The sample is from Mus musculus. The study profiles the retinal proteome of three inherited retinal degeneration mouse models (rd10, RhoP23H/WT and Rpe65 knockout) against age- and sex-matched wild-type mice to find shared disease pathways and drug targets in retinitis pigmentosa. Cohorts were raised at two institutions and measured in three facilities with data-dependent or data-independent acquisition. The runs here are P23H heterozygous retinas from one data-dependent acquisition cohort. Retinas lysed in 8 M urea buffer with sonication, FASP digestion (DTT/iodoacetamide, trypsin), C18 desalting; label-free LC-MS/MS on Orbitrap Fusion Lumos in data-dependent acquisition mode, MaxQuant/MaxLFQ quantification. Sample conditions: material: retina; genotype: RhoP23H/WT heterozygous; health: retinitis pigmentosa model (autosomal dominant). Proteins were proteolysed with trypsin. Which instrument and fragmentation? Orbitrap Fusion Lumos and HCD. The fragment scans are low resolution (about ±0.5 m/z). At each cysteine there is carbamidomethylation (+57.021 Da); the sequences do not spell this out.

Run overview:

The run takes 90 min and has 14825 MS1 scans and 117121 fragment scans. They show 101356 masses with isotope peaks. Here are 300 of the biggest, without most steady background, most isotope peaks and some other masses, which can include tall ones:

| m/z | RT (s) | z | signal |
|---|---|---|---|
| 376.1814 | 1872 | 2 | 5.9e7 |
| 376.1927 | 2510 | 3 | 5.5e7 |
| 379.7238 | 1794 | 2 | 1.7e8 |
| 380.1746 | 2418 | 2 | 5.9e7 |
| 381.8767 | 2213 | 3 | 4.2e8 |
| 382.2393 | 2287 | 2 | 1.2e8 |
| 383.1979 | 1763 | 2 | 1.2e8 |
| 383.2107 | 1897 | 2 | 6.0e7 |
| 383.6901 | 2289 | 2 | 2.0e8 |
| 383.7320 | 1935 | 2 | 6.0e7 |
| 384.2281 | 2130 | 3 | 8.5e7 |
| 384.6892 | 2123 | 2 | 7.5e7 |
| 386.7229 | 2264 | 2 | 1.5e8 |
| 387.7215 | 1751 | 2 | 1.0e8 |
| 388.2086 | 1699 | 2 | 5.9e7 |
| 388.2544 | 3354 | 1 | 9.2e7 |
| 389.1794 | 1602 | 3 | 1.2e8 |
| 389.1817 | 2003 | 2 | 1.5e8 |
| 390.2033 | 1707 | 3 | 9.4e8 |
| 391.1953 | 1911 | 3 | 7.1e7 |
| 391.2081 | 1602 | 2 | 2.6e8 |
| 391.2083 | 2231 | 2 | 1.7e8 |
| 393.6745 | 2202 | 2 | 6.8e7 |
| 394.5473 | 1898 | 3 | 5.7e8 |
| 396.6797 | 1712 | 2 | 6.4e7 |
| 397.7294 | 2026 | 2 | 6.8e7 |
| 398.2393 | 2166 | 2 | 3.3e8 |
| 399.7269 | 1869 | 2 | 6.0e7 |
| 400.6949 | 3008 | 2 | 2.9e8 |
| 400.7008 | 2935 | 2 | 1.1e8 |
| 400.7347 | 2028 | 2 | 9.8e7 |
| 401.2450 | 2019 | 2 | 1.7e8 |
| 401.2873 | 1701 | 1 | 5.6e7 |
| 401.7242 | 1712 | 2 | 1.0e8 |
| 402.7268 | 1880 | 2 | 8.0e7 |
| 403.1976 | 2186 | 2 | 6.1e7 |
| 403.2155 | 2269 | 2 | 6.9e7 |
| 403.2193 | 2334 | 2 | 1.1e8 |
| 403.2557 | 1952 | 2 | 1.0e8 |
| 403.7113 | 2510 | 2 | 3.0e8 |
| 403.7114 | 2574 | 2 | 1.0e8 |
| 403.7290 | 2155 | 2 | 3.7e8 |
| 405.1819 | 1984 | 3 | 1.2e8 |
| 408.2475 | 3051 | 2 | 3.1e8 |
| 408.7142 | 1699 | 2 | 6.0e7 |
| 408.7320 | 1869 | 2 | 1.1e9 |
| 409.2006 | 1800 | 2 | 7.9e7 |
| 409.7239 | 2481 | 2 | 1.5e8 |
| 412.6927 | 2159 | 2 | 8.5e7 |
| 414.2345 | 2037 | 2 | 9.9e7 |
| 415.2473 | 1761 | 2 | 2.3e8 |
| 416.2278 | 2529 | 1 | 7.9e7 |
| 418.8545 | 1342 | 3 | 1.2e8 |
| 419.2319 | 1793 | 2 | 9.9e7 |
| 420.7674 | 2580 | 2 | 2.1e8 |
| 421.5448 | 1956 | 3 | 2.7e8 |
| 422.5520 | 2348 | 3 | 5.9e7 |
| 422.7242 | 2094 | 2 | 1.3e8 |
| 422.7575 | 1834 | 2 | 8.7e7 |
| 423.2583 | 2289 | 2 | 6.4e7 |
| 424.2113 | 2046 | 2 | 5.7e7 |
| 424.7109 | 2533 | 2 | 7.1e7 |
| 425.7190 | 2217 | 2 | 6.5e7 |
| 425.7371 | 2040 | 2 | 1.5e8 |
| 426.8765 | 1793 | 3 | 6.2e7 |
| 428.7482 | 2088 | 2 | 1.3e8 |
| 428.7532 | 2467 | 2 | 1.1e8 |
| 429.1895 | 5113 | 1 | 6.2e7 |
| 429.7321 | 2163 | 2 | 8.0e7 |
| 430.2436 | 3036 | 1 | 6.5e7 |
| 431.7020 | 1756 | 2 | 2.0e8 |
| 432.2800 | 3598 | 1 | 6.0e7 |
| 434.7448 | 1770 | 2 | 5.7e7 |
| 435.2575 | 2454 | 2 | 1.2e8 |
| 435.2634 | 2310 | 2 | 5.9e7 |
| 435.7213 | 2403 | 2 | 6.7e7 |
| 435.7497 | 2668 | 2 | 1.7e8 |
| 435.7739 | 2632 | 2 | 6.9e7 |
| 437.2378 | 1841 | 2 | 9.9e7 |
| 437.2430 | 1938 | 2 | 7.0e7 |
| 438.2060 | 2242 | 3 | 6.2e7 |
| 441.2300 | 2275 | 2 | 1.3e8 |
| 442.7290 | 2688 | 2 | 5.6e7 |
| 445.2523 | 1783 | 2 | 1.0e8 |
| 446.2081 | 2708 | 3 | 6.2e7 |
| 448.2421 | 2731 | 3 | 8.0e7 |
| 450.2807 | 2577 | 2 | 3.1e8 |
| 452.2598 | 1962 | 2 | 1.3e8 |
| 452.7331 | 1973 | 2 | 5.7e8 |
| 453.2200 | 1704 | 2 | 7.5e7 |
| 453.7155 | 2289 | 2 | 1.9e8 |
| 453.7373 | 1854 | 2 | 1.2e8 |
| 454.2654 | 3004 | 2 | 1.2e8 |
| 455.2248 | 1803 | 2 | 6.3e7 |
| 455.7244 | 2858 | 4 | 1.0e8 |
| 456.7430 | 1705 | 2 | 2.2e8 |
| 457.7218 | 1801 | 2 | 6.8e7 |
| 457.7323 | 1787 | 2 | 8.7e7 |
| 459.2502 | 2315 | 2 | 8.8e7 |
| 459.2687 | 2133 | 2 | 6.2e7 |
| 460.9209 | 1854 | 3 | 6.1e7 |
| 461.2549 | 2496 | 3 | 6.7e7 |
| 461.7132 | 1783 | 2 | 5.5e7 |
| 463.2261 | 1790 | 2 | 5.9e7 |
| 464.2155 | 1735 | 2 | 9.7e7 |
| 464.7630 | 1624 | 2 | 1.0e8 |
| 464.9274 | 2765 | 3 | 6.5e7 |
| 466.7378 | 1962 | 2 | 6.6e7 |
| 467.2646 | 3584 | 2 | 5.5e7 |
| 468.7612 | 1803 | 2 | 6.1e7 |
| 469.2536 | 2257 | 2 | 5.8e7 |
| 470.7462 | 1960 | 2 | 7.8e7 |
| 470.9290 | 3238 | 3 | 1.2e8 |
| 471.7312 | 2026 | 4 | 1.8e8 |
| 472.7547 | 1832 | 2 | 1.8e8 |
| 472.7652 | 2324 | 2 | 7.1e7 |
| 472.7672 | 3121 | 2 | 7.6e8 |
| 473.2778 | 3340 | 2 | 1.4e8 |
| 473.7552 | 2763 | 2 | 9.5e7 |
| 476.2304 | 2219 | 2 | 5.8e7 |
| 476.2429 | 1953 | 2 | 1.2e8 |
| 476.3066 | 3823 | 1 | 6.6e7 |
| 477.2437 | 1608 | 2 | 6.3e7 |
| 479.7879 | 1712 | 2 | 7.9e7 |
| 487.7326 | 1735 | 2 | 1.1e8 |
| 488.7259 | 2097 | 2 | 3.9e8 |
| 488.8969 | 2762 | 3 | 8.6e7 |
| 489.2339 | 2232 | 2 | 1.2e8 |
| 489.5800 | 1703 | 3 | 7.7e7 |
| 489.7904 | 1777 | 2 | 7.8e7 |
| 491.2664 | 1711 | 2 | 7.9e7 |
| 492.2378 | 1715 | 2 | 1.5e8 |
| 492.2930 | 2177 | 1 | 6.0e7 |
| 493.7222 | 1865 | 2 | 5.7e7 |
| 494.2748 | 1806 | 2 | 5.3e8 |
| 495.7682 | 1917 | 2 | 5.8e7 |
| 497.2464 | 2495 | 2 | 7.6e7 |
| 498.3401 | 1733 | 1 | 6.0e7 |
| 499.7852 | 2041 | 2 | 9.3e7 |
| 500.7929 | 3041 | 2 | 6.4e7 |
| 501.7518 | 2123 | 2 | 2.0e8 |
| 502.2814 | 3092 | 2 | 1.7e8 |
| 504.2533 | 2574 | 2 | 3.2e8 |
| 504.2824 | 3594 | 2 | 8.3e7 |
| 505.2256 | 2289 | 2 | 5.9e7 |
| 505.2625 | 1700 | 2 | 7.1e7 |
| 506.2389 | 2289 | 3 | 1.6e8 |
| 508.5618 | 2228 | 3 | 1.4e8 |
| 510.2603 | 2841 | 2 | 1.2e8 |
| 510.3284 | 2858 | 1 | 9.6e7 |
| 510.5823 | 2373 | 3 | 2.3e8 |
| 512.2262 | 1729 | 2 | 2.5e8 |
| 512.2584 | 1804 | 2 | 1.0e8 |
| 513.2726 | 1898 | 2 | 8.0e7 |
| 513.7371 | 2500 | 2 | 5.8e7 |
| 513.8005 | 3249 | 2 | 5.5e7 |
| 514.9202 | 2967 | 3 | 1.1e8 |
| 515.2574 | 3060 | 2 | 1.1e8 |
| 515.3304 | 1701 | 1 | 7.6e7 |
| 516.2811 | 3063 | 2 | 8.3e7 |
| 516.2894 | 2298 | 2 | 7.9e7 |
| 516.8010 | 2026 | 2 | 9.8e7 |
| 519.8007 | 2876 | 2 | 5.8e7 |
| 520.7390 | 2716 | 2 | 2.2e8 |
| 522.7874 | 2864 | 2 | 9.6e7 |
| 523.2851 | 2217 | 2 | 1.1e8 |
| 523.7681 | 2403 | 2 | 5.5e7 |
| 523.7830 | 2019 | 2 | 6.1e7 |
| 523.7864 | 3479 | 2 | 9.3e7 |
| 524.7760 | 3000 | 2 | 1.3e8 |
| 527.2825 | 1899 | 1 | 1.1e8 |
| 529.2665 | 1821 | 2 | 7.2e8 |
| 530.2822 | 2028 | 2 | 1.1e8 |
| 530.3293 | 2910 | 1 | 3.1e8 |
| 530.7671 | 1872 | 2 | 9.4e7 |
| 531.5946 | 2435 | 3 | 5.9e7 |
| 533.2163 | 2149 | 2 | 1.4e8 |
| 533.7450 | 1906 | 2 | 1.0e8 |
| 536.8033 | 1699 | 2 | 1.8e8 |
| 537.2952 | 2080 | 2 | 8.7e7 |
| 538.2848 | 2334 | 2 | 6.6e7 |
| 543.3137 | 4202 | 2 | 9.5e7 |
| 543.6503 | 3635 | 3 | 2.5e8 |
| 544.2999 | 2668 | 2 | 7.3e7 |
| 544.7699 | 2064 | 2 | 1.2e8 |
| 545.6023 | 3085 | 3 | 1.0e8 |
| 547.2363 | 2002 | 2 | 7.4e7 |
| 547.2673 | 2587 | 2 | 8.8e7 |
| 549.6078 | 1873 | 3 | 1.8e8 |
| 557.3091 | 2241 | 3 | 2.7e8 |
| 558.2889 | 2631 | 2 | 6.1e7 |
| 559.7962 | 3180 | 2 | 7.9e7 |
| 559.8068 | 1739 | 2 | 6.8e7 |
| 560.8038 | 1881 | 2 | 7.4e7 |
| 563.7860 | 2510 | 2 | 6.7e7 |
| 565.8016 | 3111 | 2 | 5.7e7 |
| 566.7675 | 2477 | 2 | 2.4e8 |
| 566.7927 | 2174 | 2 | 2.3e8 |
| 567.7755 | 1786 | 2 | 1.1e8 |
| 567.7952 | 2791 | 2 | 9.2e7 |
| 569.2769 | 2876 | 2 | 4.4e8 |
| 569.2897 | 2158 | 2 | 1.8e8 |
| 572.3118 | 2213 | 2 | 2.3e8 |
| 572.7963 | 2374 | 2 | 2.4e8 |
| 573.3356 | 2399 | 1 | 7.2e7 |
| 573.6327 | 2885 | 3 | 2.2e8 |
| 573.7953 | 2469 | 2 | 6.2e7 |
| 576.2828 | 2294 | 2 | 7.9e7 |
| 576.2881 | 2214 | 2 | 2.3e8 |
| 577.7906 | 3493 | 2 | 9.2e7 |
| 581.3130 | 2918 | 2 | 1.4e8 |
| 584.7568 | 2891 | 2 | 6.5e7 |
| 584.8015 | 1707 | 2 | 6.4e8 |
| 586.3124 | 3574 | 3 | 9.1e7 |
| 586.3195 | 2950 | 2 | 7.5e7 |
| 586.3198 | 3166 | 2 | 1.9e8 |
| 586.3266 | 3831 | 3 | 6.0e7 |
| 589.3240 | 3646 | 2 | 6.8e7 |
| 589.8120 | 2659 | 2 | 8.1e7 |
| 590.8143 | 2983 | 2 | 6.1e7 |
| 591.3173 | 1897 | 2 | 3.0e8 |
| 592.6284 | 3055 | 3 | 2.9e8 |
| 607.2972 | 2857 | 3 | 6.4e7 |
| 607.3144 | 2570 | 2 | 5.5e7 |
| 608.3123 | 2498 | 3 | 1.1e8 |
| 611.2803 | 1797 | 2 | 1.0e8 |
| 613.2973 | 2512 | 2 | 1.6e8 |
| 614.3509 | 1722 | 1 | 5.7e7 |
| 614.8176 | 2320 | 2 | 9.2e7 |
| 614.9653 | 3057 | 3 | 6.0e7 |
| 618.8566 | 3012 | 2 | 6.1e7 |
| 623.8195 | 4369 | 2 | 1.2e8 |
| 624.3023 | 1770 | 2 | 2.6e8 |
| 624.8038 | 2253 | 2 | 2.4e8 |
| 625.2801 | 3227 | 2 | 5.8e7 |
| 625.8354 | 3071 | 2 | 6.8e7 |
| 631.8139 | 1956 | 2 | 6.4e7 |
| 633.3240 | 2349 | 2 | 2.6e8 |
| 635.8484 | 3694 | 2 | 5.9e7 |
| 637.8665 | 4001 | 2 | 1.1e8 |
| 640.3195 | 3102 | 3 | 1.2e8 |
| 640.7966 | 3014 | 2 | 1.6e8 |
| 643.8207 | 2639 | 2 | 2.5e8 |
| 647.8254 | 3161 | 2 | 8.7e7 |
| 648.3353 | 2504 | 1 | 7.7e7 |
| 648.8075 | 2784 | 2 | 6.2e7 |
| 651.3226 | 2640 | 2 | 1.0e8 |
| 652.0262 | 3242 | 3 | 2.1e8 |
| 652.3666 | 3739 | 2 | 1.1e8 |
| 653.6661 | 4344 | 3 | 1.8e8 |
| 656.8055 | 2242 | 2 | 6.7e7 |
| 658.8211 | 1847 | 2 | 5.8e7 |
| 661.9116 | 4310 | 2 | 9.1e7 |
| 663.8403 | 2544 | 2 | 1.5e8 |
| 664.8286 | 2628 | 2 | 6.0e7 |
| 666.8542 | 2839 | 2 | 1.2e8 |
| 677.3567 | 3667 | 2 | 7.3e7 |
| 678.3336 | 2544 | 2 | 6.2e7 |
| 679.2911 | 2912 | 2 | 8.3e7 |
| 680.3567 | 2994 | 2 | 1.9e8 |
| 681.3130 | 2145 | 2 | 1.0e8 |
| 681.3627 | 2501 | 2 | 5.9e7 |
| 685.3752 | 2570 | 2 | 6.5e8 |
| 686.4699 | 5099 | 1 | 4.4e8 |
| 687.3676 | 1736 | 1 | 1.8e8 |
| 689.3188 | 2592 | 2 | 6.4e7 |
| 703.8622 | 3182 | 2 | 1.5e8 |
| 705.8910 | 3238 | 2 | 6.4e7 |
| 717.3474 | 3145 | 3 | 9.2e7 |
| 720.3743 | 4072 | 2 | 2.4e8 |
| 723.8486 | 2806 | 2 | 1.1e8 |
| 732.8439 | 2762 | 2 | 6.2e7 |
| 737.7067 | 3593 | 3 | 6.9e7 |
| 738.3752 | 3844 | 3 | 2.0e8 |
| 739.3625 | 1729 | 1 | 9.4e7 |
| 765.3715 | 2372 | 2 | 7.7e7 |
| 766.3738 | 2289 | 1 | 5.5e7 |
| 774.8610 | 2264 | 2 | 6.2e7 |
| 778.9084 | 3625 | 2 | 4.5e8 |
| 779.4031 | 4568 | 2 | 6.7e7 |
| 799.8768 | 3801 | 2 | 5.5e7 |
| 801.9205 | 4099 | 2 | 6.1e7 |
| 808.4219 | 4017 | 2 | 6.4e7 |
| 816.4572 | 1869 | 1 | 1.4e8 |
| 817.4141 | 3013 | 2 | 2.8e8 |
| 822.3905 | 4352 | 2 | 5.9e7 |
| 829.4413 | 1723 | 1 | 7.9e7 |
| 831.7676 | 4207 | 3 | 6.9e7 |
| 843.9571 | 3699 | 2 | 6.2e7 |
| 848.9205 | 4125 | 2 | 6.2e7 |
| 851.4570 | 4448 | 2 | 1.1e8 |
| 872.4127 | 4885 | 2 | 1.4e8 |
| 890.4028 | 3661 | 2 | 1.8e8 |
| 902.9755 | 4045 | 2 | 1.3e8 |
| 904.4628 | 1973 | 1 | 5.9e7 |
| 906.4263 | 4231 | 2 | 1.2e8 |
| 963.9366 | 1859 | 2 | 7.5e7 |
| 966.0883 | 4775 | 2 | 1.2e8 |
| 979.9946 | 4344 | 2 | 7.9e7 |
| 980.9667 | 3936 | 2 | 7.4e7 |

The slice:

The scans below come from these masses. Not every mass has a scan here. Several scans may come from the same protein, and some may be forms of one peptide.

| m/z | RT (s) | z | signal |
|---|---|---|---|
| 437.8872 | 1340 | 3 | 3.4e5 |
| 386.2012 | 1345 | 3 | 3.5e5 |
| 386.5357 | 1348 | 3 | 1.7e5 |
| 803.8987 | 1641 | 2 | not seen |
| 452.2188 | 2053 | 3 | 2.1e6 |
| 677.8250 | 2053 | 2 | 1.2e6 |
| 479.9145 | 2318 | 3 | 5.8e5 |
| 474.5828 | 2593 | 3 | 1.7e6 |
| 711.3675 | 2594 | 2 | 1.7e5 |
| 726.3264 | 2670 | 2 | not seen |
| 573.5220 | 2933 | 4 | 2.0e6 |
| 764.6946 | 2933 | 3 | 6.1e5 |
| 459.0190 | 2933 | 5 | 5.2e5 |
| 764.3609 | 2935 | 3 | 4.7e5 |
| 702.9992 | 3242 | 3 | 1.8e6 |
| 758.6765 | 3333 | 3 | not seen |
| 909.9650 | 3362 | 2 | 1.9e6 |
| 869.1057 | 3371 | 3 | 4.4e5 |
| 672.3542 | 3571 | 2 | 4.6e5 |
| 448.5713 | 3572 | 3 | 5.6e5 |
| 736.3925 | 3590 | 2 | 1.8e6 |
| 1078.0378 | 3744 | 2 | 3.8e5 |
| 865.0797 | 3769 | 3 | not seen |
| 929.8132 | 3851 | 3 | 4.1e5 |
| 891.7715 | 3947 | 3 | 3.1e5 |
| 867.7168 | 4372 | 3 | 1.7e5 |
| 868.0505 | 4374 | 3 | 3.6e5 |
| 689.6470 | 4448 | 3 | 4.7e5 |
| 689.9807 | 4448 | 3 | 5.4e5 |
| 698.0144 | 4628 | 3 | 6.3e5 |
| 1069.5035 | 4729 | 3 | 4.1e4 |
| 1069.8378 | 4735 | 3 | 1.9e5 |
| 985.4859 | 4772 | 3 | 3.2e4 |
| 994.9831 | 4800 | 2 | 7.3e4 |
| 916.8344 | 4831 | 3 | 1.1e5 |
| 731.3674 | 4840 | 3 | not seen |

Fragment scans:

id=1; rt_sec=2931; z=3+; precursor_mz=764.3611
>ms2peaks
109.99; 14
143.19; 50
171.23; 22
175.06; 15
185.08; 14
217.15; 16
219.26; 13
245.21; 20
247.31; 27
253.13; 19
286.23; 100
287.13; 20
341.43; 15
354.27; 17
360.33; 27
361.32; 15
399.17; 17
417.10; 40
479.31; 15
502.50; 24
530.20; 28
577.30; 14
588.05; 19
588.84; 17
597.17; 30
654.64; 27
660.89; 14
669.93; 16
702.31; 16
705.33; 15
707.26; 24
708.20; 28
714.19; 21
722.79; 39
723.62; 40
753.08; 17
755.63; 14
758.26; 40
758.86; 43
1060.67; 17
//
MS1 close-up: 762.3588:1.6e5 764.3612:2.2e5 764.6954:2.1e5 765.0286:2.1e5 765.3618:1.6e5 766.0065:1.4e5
Possible identities: {"GLDMLVFAHDHVGHGQSEGER": "99%"}
Fragment assignments:
109.99: immonium H
143.19: a(2)+
171.23: b(2)+
175.06: y(1)+
286.23: b(3)+
399.17: b(4)-H2O+
417.10: b(4)+
530.20: b(5)+
577.30: y(5)+
588.05: y(16)+++ or y(11)-H2O++
597.17: y(11)++
654.64: y(12)++
705.33: y(6)+
722.79: y(13)++
758.26: y(14)++

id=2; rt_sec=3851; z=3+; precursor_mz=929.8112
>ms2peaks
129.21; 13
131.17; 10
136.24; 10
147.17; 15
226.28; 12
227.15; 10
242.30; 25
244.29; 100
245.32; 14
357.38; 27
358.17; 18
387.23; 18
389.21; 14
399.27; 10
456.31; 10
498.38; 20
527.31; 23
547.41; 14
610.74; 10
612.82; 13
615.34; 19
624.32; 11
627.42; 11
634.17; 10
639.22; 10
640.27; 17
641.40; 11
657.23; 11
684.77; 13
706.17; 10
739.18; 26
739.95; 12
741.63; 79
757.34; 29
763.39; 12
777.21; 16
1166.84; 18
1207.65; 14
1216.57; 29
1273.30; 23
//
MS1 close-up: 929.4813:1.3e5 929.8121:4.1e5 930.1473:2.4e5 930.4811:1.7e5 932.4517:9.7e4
Possible identities: {"IQFHNVKPECLDAYNSLTEAVLPK picked at isotope +1": "75%", "IQFHN[+0.9840]VKPECLDAYNSLTEAVLPK": "5%"}
Deamidation and a 13C precursor both add about 1 Da.
Fragment assignments under the best match:
136.24: immonium Y
147.17: y(1)+
242.30: b(2)+
244.29: y(2)+
357.38: y(3)+
389.21: b(3)+
456.31: y(4)+
527.31: y(5)+
547.41: b(9)++
610.74: b(15)+++
627.42: b(10)++
640.27: b(5)+
741.63: b(12)++
757.34: y(7)+
777.21: b(13)++
1216.57: y(11)-H2O+
1273.30: y(22)++

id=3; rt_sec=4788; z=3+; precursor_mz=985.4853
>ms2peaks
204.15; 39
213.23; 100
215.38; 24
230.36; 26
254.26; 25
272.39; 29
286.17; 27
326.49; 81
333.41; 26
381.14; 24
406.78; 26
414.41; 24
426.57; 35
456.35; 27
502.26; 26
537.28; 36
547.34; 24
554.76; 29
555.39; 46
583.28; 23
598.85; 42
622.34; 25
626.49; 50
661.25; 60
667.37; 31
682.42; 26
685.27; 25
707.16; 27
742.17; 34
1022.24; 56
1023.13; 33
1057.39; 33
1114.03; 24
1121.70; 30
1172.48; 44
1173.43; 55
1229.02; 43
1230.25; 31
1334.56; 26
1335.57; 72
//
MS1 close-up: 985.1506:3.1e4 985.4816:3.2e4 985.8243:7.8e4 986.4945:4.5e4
Possible identities: {"GDIPDLTQAPSSLM[+15.9949]ETLEQHLNTLEGK picked at isotope +1": "60%", "GDIPDLTQ[+0.9840]APSSLM[+15.9949]ETLEQHLNTLEGK": "20%", "GDIPDLTQAPSSLM[+15.9949]ETLEQ[+0.9840]HLNTLEGK": "5%"}
Fragment assignments under the best match:
204.15: y(2)+
286.17: b(3)+
333.41: y(3)+
456.35: y(8)++ or b(9)++
547.34: y(5)+
583.28: a(6)+
661.25: y(6)+
1022.24: y(18)++ or b(19)++
1057.39: y(19)++
1121.70: y(20)++
1172.48: y(21)++
1229.02: y(22)++
1334.56: y(24)++

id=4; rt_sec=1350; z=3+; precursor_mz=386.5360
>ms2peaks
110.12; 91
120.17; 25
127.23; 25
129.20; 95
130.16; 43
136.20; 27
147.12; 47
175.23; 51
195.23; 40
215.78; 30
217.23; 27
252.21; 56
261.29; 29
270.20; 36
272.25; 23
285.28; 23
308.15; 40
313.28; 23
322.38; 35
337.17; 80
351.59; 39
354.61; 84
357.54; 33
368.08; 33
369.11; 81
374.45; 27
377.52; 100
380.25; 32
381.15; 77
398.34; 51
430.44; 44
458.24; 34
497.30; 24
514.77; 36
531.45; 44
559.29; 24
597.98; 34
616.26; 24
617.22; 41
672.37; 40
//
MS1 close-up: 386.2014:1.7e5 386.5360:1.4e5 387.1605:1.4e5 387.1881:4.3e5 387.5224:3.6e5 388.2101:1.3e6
Possible identities: {"RLCETVHNK picked at isotope +1": "99%"}
Fragment assignments:
110.12: immonium H
129.20: a(1)+ or y(1)-H2O+
147.12: y(1)+
215.78: b(3)++
261.29: y(2)+
270.20: b(2)+
398.34: y(3)+
497.30: y(4)+
559.29: b(4)+

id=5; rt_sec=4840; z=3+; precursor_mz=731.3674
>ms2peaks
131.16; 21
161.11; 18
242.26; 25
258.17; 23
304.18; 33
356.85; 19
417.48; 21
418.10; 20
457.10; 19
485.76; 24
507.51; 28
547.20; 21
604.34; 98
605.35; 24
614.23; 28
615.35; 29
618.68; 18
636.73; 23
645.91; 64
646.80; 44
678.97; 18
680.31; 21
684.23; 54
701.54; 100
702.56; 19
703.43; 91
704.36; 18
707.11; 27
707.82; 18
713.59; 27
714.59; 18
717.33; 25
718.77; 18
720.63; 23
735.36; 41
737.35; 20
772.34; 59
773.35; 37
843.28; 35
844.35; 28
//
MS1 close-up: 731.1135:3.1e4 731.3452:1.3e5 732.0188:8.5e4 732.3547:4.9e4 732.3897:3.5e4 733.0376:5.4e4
Possible identities: {"GHGTYMGEEKLIASVAGSVER picked at isotope +1": "50%"}
Fragment assignments:
304.18: y(2)+
547.20: y(5)+
615.35: y(12)++
680.31: y(13)++
717.33: y(7)+

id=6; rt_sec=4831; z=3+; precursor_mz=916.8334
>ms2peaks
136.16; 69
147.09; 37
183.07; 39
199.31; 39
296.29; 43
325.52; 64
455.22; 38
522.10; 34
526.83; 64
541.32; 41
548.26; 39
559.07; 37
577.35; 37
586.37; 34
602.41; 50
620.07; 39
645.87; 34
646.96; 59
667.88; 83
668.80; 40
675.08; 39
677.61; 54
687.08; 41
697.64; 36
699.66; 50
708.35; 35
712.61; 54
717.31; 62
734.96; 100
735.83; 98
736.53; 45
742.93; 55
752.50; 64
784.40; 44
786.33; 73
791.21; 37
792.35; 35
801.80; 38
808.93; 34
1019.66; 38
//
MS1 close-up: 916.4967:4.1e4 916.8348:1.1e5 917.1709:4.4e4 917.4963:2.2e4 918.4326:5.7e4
Possible identities: {"KLAYVAAGDLAPINAFIGGLAAQEVM[+15.9949]K picked at isotope +1": "35%"}
Fragment assignments:
136.16: immonium Y
147.09: y(1)+
522.10: y(4)+
699.66: b(14)++
717.31: b(7)+
734.96: b(15)++
808.93: b(16)++
1019.66: y(10)+

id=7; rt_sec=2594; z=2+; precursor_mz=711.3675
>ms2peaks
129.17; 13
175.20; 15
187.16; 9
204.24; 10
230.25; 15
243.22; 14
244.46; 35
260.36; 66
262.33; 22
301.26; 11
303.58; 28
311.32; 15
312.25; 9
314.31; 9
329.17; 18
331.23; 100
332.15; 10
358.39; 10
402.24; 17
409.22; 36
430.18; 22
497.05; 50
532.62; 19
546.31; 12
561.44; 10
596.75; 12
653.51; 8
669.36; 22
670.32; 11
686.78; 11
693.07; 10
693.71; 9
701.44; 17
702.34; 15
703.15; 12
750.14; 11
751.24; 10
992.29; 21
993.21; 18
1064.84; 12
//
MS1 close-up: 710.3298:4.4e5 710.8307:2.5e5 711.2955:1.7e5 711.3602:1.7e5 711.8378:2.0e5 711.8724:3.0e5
Possible identities: {"MQAVPLLHGEGNR": "99%"}
Fragment assignments:
175.20: y(1)+
243.22: b(2)-NH3+
260.36: b(2)+
314.31: b(3)-NH3+
329.17: y(3)-NH3+
331.23: b(3)+
402.24: a(4)+
430.18: b(4)+
497.05: y(9)++
546.31: y(10)++
669.36: y(6)+
670.32: y(6)+ M+1

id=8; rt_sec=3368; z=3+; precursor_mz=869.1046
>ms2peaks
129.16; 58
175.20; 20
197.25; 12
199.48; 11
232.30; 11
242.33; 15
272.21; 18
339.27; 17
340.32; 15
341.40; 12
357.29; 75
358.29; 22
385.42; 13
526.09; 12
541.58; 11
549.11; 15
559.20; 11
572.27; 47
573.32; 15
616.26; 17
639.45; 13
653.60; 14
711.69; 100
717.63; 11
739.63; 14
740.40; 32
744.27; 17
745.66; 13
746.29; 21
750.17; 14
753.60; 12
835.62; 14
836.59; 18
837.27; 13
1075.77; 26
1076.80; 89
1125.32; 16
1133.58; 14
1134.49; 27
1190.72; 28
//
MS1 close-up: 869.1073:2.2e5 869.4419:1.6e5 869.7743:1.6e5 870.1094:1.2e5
Possible identities: not identified

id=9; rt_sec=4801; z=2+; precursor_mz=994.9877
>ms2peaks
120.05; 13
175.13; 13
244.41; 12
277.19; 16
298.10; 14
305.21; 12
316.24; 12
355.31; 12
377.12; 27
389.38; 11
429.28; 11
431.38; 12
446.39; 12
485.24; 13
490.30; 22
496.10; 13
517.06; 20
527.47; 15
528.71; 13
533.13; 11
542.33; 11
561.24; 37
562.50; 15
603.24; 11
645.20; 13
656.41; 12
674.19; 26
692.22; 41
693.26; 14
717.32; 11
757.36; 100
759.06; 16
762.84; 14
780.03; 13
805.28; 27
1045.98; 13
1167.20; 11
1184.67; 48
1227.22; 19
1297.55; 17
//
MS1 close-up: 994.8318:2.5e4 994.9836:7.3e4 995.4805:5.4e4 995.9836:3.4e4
Possible identities: {"DEDAGGFIANLEPVALSDR": "90%"}
Fragment assignments:
120.05: immonium F
175.13: y(1)+
377.12: y(3)+
490.30: y(4)+
517.06: a(6)+
561.24: y(5)+
674.19: b(7)-H2O+
692.22: b(7)+
693.26: b(7)+ M+1
757.36: y(7)+
780.03: y(15)++
805.28: b(8)+
1184.67: y(11)+
1297.55: y(12)+

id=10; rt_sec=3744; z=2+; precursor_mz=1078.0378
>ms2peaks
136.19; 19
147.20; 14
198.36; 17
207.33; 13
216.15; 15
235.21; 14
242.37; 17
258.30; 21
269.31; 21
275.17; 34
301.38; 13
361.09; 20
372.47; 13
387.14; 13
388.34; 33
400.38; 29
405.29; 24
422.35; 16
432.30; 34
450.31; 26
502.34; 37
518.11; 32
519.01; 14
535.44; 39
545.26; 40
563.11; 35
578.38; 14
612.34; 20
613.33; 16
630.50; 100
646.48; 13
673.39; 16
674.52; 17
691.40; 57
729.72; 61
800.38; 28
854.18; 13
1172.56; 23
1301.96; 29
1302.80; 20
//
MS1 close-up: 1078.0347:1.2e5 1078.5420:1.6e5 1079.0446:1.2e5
Possible identities: {"YAGSALQYEDVGTAVQNLQK": "99%"}
Fragment assignments:
147.20: y(1)+
207.33: a(2)+
235.21: b(2)+
258.30: y(2)-NH3+
275.17: y(2)+
361.09: b(4)-H2O+
388.34: y(3)+
422.35: a(5)+
432.30: b(5)-H2O+
450.31: b(5)+
502.34: y(4)+
535.44: a(6)+
545.26: b(6)-H2O+
563.11: b(6)+
612.34: y(5)-H2O+
630.50: y(5)+
673.39: b(7)-H2O+
674.52: b(7)-NH3+
691.40: b(7)+
729.72: y(6)+
800.38: y(7)+
1172.56: y(11)+
1301.96: y(12)+
1302.80: y(12)+ M+1

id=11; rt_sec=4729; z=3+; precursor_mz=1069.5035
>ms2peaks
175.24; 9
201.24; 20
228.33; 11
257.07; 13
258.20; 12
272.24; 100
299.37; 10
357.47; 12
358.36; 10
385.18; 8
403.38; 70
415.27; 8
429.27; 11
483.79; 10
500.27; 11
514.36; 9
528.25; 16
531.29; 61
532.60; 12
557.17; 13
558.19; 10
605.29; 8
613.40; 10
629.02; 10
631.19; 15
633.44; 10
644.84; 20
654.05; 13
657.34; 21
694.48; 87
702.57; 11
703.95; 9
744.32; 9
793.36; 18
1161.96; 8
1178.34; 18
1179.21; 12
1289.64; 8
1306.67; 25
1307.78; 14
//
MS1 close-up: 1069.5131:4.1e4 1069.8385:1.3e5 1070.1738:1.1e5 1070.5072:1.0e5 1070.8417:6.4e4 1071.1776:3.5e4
Possible identities: {"VAEDLESEGLMAEEVQAVQQQEVYGAMPR": "90%"}
Fragment assignments:
175.24: y(1)+
272.24: y(2)+
385.18: y(3)-H2O+
403.38: y(3)+
415.27: b(4)+
500.27: a(5)+
514.36: y(5)-NH3+
528.25: b(5)+
531.29: y(5)+
654.05: y(11)++
657.34: b(6)+
694.48: y(6)+
744.32: b(7)+
793.36: y(7)+
1289.64: y(11)-NH3+
1306.67: y(11)+
1307.78: y(11)+ M+1

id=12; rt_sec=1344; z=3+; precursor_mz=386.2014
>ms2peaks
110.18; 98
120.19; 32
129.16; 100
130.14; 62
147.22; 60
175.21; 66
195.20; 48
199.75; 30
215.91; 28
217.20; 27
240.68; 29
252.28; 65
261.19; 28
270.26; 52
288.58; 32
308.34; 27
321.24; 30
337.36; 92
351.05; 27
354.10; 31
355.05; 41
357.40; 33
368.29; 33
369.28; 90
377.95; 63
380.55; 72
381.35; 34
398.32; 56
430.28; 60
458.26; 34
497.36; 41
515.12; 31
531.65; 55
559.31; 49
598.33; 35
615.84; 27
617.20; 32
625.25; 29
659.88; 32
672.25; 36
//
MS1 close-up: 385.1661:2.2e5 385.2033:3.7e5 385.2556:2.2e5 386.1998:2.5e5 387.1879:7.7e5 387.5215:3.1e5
Possible identities: {"RLCETVHNK": "99%"}
Fragment assignments:
110.18: immonium H
129.16: a(1)+ or y(1)-H2O+
147.22: y(1)+
199.75: y(3)++
215.91: b(3)++
252.28: b(2)-H2O+
261.19: y(2)+
270.26: b(2)+
398.32: y(3)+
430.28: b(3)+
497.36: y(4)+
559.31: b(4)+
598.33: y(5)+

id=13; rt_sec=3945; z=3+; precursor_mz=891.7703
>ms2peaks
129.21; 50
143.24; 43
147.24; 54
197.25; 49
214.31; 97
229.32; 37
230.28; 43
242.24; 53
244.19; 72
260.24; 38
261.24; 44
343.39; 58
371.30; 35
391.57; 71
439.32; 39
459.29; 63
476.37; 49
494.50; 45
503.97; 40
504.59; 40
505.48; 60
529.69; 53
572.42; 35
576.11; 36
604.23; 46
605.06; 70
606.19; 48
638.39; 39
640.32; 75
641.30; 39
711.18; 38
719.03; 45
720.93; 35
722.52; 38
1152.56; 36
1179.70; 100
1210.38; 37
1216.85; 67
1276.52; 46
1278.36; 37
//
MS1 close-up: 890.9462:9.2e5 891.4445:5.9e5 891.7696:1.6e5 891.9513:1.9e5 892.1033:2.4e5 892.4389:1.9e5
Possible identities: no reliable match

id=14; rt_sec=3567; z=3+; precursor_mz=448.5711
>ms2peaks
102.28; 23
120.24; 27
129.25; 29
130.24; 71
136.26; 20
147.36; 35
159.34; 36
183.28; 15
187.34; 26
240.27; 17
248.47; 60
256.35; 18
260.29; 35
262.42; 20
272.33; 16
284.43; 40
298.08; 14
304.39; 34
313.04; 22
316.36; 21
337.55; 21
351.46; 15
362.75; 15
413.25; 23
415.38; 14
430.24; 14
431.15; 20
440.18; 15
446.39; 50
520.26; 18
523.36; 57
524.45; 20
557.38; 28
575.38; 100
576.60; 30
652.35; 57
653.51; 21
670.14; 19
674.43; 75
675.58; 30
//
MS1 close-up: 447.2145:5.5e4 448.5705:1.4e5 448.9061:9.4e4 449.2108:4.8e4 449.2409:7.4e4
Possible identities: {"EKPWEVEWLK": "99%"}
Fragment assignments:
147.36: y(1)+
159.34: immonium W
240.27: b(2)-H2O+
260.29: y(2)+
446.39: y(3)+
523.36: b(4)-H2O+
524.45: b(4)-H2O+ M+1
557.38: y(4)-H2O+
575.38: y(4)+
674.43: y(5)+
675.58: y(5)+ M+1

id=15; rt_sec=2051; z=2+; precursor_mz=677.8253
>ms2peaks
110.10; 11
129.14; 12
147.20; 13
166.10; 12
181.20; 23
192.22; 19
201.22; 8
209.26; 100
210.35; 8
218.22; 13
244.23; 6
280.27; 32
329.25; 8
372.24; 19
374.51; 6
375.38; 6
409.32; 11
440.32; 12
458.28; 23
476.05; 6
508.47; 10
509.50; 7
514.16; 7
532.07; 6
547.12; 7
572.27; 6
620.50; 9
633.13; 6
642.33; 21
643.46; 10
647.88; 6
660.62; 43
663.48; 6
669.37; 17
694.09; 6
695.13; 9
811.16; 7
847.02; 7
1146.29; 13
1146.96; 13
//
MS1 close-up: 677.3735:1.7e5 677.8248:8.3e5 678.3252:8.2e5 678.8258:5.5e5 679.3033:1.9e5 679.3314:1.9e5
Possible identities: {"AHAEVWNAEEAK": "99%"}
Fragment assignments:
110.10: immonium H
129.14: y(1)-H2O+
147.20: y(1)+
181.20: a(2)+
192.22: b(2)-NH3+
201.22: y(2)-NH3+
209.26: b(2)+
218.22: y(2)+
280.27: b(3)+
329.25: y(3)-H2O+
409.32: b(4)+
440.32: b(8)++
458.28: y(4)-H2O+
508.47: b(5)+
642.33: y(11)++

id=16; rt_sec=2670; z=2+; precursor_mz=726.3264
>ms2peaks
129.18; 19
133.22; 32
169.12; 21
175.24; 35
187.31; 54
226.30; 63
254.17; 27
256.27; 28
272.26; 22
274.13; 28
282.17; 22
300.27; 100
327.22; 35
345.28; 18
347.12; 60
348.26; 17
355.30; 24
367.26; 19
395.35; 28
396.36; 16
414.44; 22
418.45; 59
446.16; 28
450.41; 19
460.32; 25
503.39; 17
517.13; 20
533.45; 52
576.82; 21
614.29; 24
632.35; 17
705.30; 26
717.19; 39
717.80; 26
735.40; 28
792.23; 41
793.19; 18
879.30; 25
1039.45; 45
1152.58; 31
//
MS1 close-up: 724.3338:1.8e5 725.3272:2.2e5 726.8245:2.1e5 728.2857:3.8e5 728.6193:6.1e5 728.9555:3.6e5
Possible identities: {"EGILCSGSDDGSVR": "99%"}
Fragment assignments:
169.12: b(2)-H2O+
175.24: y(1)+
187.31: b(2)+
256.27: y(2)-H2O+
272.26: a(3)+
274.13: y(2)+
282.17: b(3)-H2O+
300.27: b(3)+
395.35: b(4)-H2O+
418.45: y(4)+
533.45: y(5)+
576.82: y(11)++
632.35: a(6)+
735.40: y(7)+
792.23: y(8)+
793.19: y(8)+ M+1
879.30: y(9)+
1039.45: y(10)+
1152.58: y(11)+

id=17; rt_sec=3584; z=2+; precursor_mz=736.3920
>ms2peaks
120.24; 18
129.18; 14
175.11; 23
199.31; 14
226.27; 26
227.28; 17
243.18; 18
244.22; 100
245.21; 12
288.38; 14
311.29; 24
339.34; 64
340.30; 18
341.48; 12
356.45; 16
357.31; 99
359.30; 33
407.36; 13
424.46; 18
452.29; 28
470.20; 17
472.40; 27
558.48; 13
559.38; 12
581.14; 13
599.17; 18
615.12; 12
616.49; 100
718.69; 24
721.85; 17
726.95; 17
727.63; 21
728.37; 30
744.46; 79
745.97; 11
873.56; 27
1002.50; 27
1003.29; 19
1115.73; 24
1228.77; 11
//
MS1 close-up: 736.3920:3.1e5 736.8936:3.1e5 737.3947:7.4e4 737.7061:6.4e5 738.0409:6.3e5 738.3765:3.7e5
Possible identities: {"ENLLEEQGSIALR": "99%"}
Fragment assignments:
175.11: y(1)+
226.27: b(2)-H2O+
244.22: b(2)+
288.38: y(2)+
339.34: b(3)-H2O+
357.31: b(3)+
359.30: y(3)+
452.29: b(4)-H2O+
470.20: b(4)+
472.40: y(4)+
558.48: y(10)++
599.17: b(5)+
615.12: y(11)++
616.49: y(6)+
727.63: precursor-H2O++
728.37: b(6)+
744.46: y(7)+
873.56: y(8)+
1002.50: y(9)+
1115.73: y(10)+
1228.77: y(11)+

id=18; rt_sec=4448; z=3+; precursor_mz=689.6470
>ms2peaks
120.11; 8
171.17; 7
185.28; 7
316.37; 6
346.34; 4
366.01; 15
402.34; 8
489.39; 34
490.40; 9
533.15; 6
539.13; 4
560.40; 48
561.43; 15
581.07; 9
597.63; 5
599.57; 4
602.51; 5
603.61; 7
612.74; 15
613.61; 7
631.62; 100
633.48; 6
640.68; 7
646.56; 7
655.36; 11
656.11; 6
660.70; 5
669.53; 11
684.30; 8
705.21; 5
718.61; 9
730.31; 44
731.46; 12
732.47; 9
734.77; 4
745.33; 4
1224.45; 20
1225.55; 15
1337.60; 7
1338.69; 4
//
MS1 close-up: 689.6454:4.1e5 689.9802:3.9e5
Possible identities: {"DDDSNFHMDFIVAASNLR": "90%"}
Fragment assignments:
120.11: immonium F
316.37: y(6)++
346.34: b(3)+
366.01: y(7)++
402.34: y(3)+
489.39: y(4)+
490.40: y(4)+ M+1
539.13: b(9)++
560.40: y(5)+
561.43: y(5)+ M+1
612.74: b(10)++
631.62: y(6)+
669.53: b(11)++
718.61: b(12)++
730.31: y(7)+
731.46: y(7)+ M+1
745.33: b(13)-H2O++
1224.45: b(10)+
1225.55: b(10)+ M+1
1337.60: b(11)+
1338.69: b(11)+ M+1

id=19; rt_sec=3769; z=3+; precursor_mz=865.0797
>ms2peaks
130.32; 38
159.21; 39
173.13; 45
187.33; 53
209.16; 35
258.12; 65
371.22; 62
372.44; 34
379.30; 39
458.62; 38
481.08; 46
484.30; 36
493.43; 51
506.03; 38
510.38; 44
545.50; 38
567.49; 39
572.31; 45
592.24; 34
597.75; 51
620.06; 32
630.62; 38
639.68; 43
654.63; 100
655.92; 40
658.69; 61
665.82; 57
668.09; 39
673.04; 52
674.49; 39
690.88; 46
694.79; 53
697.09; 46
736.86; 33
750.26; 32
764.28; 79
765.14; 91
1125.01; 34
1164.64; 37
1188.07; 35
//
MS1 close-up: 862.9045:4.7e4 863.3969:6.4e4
Possible identities: no confident match

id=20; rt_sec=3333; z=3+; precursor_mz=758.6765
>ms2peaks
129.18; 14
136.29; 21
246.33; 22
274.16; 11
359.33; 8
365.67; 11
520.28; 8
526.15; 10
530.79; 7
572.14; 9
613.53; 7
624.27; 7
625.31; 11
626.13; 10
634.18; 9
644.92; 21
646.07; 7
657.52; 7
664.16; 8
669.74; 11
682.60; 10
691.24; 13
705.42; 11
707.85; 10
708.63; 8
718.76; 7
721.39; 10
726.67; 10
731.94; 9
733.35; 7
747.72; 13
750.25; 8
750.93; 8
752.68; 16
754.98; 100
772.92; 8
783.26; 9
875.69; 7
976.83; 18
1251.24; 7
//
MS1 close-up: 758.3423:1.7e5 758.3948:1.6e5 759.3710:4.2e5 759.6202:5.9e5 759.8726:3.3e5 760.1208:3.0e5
Possible identities: {"ASYDTLCVLDGDKDSIN[+0.9840]CAR": "45%", "ASYDTLCVLDGDKDSINCAR picked at isotope +1": "10%"}
Deamidation and a 13C precursor both add about 1 Da.
Fragment assignments under the best match:
136.29: immonium Y
246.33: y(2)+
520.28: b(5)-H2O+
613.53: y(16)+++
634.18: y(5)+
721.39: y(6)+
752.68: precursor-H2O+++
976.83: y(17)++

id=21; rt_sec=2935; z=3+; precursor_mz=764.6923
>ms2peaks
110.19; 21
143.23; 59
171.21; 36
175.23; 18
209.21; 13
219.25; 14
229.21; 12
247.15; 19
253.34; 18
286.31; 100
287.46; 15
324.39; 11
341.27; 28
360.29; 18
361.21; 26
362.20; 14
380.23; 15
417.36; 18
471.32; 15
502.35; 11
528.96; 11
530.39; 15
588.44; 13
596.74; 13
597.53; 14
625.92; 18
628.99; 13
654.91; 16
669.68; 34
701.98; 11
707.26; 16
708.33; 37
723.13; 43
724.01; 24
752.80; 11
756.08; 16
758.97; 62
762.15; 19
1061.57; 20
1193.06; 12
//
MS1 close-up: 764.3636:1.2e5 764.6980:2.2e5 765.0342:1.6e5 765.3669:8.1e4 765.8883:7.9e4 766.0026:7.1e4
Possible identities: {"GLDMLVFAHDHVGHGQSEGER picked at isotope +1": "60%", "GLDMLVFAHDHVGHGQ[+0.9840]SEGER": "10%"}
Deamidation and a 13C precursor both add about 1 Da.
Fragment assignments under the best match:
110.19: immonium H
143.23: a(2)+
171.21: b(2)+
175.23: y(1)+
209.21: b(4)++
286.31: b(3)+
361.21: y(3)+
417.36: b(4)+
502.35: a(5)+
530.39: b(5)+
596.74: y(11)++
625.92: y(17)+++
669.68: y(18)+++
723.13: y(13)++

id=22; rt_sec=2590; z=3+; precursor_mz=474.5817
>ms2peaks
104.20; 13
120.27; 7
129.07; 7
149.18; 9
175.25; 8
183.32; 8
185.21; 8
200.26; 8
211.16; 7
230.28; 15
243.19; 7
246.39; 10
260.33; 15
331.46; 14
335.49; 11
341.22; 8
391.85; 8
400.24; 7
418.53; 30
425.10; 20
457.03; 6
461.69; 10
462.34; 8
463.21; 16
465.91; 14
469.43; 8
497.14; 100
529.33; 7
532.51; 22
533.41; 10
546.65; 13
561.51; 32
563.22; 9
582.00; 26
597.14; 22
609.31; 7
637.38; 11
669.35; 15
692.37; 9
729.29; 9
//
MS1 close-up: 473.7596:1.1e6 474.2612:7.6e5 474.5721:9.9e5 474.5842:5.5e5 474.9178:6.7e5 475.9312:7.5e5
The same neutral mass as scan 7, at another charge and at about the same time. The peaks in common include that scan's b(2)+, b(3)+, y(1)+, y(6)+, y(9)++ and y(10)++.
Possible identities: {"MQAVPLLHGEGNR": "99%"}
Fragment assignments:
104.20: immonium M
175.25: y(1)+
243.19: b(2)-NH3+
260.33: b(2)+
331.46: b(3)+
335.49: y(6)++
391.85: y(7)++
497.14: y(9)++
532.51: y(5)+
533.41: y(5)+ M+1
546.65: y(10)++
582.00: y(11)++
669.35: y(6)+

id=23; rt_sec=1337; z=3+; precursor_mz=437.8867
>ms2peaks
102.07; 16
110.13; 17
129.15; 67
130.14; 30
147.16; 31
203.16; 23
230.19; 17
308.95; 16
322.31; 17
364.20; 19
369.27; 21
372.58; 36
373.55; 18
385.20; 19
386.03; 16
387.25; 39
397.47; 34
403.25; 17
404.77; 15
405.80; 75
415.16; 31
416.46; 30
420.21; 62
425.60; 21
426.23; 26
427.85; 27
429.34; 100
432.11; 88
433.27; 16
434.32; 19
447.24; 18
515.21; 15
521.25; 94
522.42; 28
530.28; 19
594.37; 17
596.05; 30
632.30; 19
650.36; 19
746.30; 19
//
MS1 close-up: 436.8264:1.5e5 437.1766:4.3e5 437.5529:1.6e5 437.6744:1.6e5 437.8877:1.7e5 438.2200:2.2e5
Possible identities: {"TKTENSESTSVK picked at isotope +1": "99%"}
Fragment assignments:
129.15: y(1)-H2O+
147.16: y(1)+
230.19: b(2)+
322.31: b(6)-H2O++
369.27: y(7)++
426.23: y(8)++
434.32: y(4)+
521.25: y(5)+
522.42: y(5)+ M+1
650.36: y(6)+

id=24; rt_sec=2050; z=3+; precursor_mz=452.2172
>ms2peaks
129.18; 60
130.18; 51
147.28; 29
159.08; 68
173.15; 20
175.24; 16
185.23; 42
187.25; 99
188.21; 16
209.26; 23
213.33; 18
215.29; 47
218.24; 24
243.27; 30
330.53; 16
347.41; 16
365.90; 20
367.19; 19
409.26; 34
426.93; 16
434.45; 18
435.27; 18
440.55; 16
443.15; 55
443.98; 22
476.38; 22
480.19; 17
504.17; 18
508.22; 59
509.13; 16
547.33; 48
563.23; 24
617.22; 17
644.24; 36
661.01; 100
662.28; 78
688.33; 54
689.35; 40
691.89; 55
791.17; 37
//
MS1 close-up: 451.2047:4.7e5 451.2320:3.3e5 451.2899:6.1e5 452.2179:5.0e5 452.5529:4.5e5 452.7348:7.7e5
Same neutral mass as scan 15, at another charge and at about the same time. Shared peaks include scan 15's b(2)+, b(4)+, b(5)+, b(8)++, y(1)+ and y(2)+.
Possible identities: {"AHAEVWNAEEAK": "99%"}
Fragment assignments:
129.18: y(1)-H2O+
147.28: y(1)+
159.08: immonium W
209.26: b(2)+
218.24: y(2)+
347.41: y(3)+
409.26: b(4)+
440.55: b(8)++
476.38: y(4)+
508.22: b(5)+
509.13: b(5)+ M+1
547.33: y(5)+

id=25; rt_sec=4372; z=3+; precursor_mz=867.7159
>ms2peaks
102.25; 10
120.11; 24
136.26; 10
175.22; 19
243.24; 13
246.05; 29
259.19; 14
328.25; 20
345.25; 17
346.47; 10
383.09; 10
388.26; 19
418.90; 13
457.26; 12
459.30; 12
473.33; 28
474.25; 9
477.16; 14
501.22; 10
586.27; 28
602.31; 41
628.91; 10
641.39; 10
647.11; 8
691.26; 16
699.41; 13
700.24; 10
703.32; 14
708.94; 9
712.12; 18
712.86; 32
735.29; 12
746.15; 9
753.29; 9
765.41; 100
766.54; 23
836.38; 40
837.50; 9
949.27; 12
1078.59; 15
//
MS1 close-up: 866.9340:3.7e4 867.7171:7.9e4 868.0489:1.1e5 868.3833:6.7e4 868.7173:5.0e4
Possible identities: {"EEFASTCPDDEEIELAYEQVAR": "99%"}
Fragment assignments:
120.11: immonium F
175.22: y(1)+
246.05: y(2)+
259.19: b(2)+
328.25: y(3)-NH3+
345.25: y(3)+
388.26: b(3)-H2O+
418.90: y(7)++
459.30: b(4)-H2O+
473.33: y(4)+
474.25: y(4)+ M+1
477.16: b(4)+
602.31: y(5)+
641.39: b(11)++
753.29: b(13)-H2O++
765.41: y(6)+
766.54: y(6)+ M+1
836.38: y(7)+
837.50: y(7)+ M+1
1078.59: y(9)+

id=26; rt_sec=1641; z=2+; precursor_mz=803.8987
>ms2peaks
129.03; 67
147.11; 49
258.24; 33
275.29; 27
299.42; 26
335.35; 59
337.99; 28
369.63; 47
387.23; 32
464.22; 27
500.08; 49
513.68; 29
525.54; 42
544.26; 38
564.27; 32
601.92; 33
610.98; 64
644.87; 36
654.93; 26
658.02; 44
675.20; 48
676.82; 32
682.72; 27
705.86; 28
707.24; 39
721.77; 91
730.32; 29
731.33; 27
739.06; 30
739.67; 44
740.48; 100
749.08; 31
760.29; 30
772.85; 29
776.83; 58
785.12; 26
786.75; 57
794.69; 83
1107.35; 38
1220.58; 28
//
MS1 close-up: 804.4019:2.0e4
Possible identities: {"KEELETANKNDSTK": "99%"}
Fragment assignments:
129.03: y(1)-H2O+
147.11: y(1)+
258.24: b(2)+
335.35: y(3)+
387.23: b(3)+
500.08: b(4)+
564.27: y(5)+
610.98: y(11)++
730.32: b(6)+
794.69: precursor-H2O++
1107.35: y(10)+
1220.58: y(11)+

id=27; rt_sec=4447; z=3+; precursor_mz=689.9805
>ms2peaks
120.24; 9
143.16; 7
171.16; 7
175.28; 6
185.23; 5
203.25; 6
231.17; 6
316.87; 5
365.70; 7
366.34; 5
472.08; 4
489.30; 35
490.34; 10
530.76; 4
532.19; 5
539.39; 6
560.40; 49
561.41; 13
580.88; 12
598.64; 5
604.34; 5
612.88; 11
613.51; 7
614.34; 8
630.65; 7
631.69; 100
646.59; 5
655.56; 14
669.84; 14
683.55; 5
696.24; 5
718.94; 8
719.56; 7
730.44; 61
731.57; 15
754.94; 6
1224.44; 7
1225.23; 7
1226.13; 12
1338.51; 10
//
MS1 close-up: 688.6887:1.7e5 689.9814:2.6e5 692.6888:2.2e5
Possible identities: {"DDDSNFHMDFIVAASNLR picked at isotope +1": "80%", "DDDSN[+0.9840]FHMDFIVAASNLR": "5%"}
Deamidation and a 13C precursor both add about 1 Da.
Fragment assignments under the best match:
120.24: immonium F
175.28: y(1)+
203.25: a(2)+
231.17: b(2)+
365.70: y(7)++
489.30: y(4)+
490.34: y(4)+ M+1
539.39: b(9)++
560.40: y(5)+
561.41: y(5)+ M+1
612.88: b(10)++
614.34: y(6)-NH3+
718.94: b(12)++
730.44: y(7)+
731.57: y(7)+ M+1
1224.44: b(10)+

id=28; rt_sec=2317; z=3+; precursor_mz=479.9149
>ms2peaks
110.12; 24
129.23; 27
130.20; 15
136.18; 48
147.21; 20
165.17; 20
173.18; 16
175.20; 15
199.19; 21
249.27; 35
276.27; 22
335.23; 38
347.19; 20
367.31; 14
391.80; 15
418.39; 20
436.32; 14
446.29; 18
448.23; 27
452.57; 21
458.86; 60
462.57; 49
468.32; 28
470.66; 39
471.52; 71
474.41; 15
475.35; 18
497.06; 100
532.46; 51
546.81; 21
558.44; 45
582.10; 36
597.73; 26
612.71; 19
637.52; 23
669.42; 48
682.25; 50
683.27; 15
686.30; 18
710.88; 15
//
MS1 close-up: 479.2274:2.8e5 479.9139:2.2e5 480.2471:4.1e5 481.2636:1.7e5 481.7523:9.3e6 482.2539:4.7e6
Against scan 22, the neutral mass is about 16.00 Da heavier. Shared peaks include that scan's y(1)+, y(5)+, y(6)+, y(6)++, y(7)++, y(9)++ and y(11)++. Shifted by that mass: that scan's b(2)+ to 276.27, b(3)+ to 347.19.
Possible identities: {"M[+15.9949]QAVPLLHGEGNR": "99%"}
Fragment assignments:
110.12: immonium H
175.20: y(1)+
276.27: b(2)+
335.23: y(6)++
347.19: b(3)+
391.80: y(7)++
446.29: b(4)+
448.23: y(8)++
475.35: y(4)+
497.06: y(9)++
532.46: y(5)+
582.10: y(11)++
669.42: y(6)+

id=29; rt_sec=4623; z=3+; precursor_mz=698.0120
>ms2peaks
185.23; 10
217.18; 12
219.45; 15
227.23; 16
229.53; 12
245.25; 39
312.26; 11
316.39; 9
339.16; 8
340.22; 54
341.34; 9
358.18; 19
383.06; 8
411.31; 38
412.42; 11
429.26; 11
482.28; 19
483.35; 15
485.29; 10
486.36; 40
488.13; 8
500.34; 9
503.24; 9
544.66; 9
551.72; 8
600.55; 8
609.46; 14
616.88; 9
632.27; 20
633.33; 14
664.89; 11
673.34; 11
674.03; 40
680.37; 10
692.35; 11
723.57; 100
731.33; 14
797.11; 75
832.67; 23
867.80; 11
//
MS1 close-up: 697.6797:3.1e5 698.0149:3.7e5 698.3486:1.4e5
Possible identities: unknown

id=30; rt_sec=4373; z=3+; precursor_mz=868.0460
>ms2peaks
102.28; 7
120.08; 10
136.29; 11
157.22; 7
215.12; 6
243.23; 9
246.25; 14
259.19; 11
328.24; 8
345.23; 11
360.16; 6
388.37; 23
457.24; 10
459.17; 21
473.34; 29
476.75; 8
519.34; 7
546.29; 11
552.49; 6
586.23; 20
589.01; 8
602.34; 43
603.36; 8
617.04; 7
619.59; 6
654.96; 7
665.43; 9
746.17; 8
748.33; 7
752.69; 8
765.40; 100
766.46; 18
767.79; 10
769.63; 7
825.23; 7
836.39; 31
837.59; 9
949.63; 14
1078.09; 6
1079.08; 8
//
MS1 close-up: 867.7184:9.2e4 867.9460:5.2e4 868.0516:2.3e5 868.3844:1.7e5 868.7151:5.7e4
Possible identities: {"EEFASTCPDDEEIELAYEQVAR picked at isotope +1": "85%"}
Fragment assignments:
120.08: immonium F
157.22: y(1)-H2O+
246.25: y(2)+
259.19: b(2)+
328.24: y(3)-NH3+
345.23: y(3)+
459.17: b(4)-H2O+
473.34: y(4)+
519.34: b(9)++
546.29: b(5)-H2O+
602.34: y(5)+
603.36: y(5)+ M+1
665.43: b(6)+
748.33: y(6)-NH3+
765.40: y(6)+
766.46: y(6)+ M+1
825.23: b(7)+
836.39: y(7)+
837.59: y(7)+ M+1
949.63: y(8)+

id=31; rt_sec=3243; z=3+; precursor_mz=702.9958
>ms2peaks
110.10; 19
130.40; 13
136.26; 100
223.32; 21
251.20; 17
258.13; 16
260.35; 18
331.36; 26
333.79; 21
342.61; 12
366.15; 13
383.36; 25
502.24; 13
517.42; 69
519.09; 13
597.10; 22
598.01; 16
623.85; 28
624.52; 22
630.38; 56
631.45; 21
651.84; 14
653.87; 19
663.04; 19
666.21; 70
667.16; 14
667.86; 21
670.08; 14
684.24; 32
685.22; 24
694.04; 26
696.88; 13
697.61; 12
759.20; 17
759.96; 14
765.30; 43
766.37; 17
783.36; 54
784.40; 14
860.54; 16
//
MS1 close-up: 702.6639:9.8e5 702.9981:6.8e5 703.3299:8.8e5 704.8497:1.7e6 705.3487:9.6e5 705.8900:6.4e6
Possible identities: {"HIDCASVYGN[+0.9840]ETEIGEALK": "60%", "HIDCASVYGNETEIGEALK picked at isotope +1": "35%"}
Deamidation and a 13C precursor both add about 1 Da.
Fragment assignments under the best match:
110.10: immonium H
136.26: immonium Y
223.32: a(2)+
251.20: b(2)+
260.35: y(2)+
331.36: y(3)+
342.61: b(6)++
366.15: b(3)+
502.24: b(9)++
517.42: y(5)+
597.10: b(5)+
624.52: b(11)++
630.38: y(6)+
631.45: y(6)+ M+1
663.04: y(12)++
684.24: b(6)+
759.20: y(7)+
765.30: b(7)-H2O+
766.37: b(7)-H2O+ M+1
783.36: b(7)+
784.40: b(7)+ M+1
860.54: y(8)+

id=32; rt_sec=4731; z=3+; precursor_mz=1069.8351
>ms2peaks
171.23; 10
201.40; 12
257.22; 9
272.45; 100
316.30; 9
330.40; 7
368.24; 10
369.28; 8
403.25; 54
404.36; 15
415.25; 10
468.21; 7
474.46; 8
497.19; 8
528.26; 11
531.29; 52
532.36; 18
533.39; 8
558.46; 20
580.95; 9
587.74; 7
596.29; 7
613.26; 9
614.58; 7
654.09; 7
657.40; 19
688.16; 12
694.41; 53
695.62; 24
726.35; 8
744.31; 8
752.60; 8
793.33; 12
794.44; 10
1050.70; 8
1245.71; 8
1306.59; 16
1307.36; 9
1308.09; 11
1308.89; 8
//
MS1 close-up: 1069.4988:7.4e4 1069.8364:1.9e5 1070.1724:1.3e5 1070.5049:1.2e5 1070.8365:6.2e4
Possible identities: {"VAEDLESEGLMAEEVQAVQQQEVYGAMPR picked at isotope +1": "60%", "VAEDLESEGLMAEEVQ[+0.9840]AVQQQEVYGAMPR": "25%"}
Fragment assignments under the best match:
171.23: b(2)+
272.45: y(2)+ or a(3)+
403.25: y(3)+
404.36: y(3)+ M+1
415.25: b(4)+
474.46: y(4)+
528.26: b(5)+
531.29: y(5)+
532.36: y(5)+ M+1
587.74: b(11)++
654.09: y(11)++
657.40: b(6)+
694.41: y(6)+
726.35: b(7)-H2O+
744.31: b(7)+
752.60: b(14)++
1050.70: y(9)+
1245.71: b(12)+
1306.59: y(11)+

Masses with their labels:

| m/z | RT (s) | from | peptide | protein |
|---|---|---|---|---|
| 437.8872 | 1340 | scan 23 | TKTENSESTSVK picked at isotope +1 | Thyn1 |
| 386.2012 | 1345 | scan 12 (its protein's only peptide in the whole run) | RLCETVHNK | Wapl (rests on one peptide) |
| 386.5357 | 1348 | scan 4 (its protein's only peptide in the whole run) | RLCETVHNK picked at isotope +1 | Wapl (rests on one peptide) |
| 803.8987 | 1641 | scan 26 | KEELETANKNDSTK | Top2b |
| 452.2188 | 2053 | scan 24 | AHAEVWNAEEAK | Aipl1 |
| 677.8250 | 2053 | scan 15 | AHAEVWNAEEAK | Aipl1 |
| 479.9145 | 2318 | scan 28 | M[+15.9949]QAVPLLHGEGNR | Aipl1 |
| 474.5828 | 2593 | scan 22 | MQAVPLLHGEGNR | Aipl1 |
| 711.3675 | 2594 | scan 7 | MQAVPLLHGEGNR | Aipl1 |
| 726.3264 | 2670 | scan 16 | EGILCSGSDDGSVR | Wdr17 |
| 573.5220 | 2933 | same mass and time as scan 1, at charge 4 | GLDMLVFAHDHVGHGQSEGER | Mgll |
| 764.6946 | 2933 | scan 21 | GLDMLVFAHDHVGHGQSEGER picked at isotope +1 (uncertain) | Mgll, if the peptide is right |
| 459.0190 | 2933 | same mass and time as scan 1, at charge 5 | GLDMLVFAHDHVGHGQSEGER | Mgll |
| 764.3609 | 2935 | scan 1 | GLDMLVFAHDHVGHGQSEGER | Mgll |
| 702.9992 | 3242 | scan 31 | HIDCASVYGN[+0.9840]ETEIGEALK (uncertain) | Akr1a1 |
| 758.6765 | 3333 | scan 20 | ASYDTLCVLDGDKDSIN[+0.9840]CAR (only a guess) | Usp9x, if the peptide is right |
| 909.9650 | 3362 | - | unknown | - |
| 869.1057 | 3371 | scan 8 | unknown | - |
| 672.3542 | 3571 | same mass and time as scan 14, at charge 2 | EKPWEVEWLK | Aipl1 |
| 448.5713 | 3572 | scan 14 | EKPWEVEWLK | Aipl1 |
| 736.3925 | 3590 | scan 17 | ENLLEEQGSIALR | Sptan1 |
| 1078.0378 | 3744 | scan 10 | YAGSALQYEDVGTAVQNLQK | Vta1 |
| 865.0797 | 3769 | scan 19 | unknown | - |
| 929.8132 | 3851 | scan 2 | IQFHNVKPECLDAYNSLTEAVLPK picked at isotope +1 (uncertain) | Nipsnap1 |
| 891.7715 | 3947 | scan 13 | unknown | - |
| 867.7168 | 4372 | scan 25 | EEFASTCPDDEEIELAYEQVAR | Clic1 |
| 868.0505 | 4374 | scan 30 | EEFASTCPDDEEIELAYEQVAR picked at isotope +1 | Clic1 |
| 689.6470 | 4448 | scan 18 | DDDSNFHMDFIVAASNLR | Uba1 (or a close relative) |
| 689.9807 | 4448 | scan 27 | DDDSNFHMDFIVAASNLR picked at isotope +1 (uncertain) | Uba1 (or a close relative) |
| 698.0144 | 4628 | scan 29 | unknown | - |
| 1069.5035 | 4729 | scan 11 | VAEDLESEGLMAEEVQAVQQQEVYGAMPR | Sptan1 |
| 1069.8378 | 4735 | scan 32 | VAEDLESEGLMAEEVQAVQQQEVYGAMPR picked at isotope +1 (uncertain) | Sptan1, if the peptide is right |
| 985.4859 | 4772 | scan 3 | GDIPDLTQAPSSLM[+15.9949]ETLEQHLNTLEGK picked at isotope +1 (modification uncertain) | Snap91 |
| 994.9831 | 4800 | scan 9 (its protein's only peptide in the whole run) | DEDAGGFIANLEPVALSDR | Exosc2 (rests on one peptide) |
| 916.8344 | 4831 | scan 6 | KLAYVAAGDLAPINAFIGGLAAQEVM[+15.9949]K picked at isotope +1 (only a guess) | Uba1, if the peptide is right |
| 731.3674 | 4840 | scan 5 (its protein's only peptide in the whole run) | GHGTYMGEEKLIASVAGSVER picked at isotope +1 (only a guess) | Exosc2, if the peptide is right (rests on one peptide) |

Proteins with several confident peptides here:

- Scans 7, 14, 15, 22, 24 and 28: 3 peptides of Aryl-hydrocarbon-interacting protein-like 1 (Aipl1, Q924K1). These scans cover residues 175-187, 215-224 and 273-284 of its 328 residues.
- Scans 11 and 17: 2 peptides of Spectrin alpha chain, non-erythrocytic 1 (Sptan1, P16546). These scans cover residues 1033-1045 and 1153-1181 of its 2472 residues. Scan 32 may belong here too.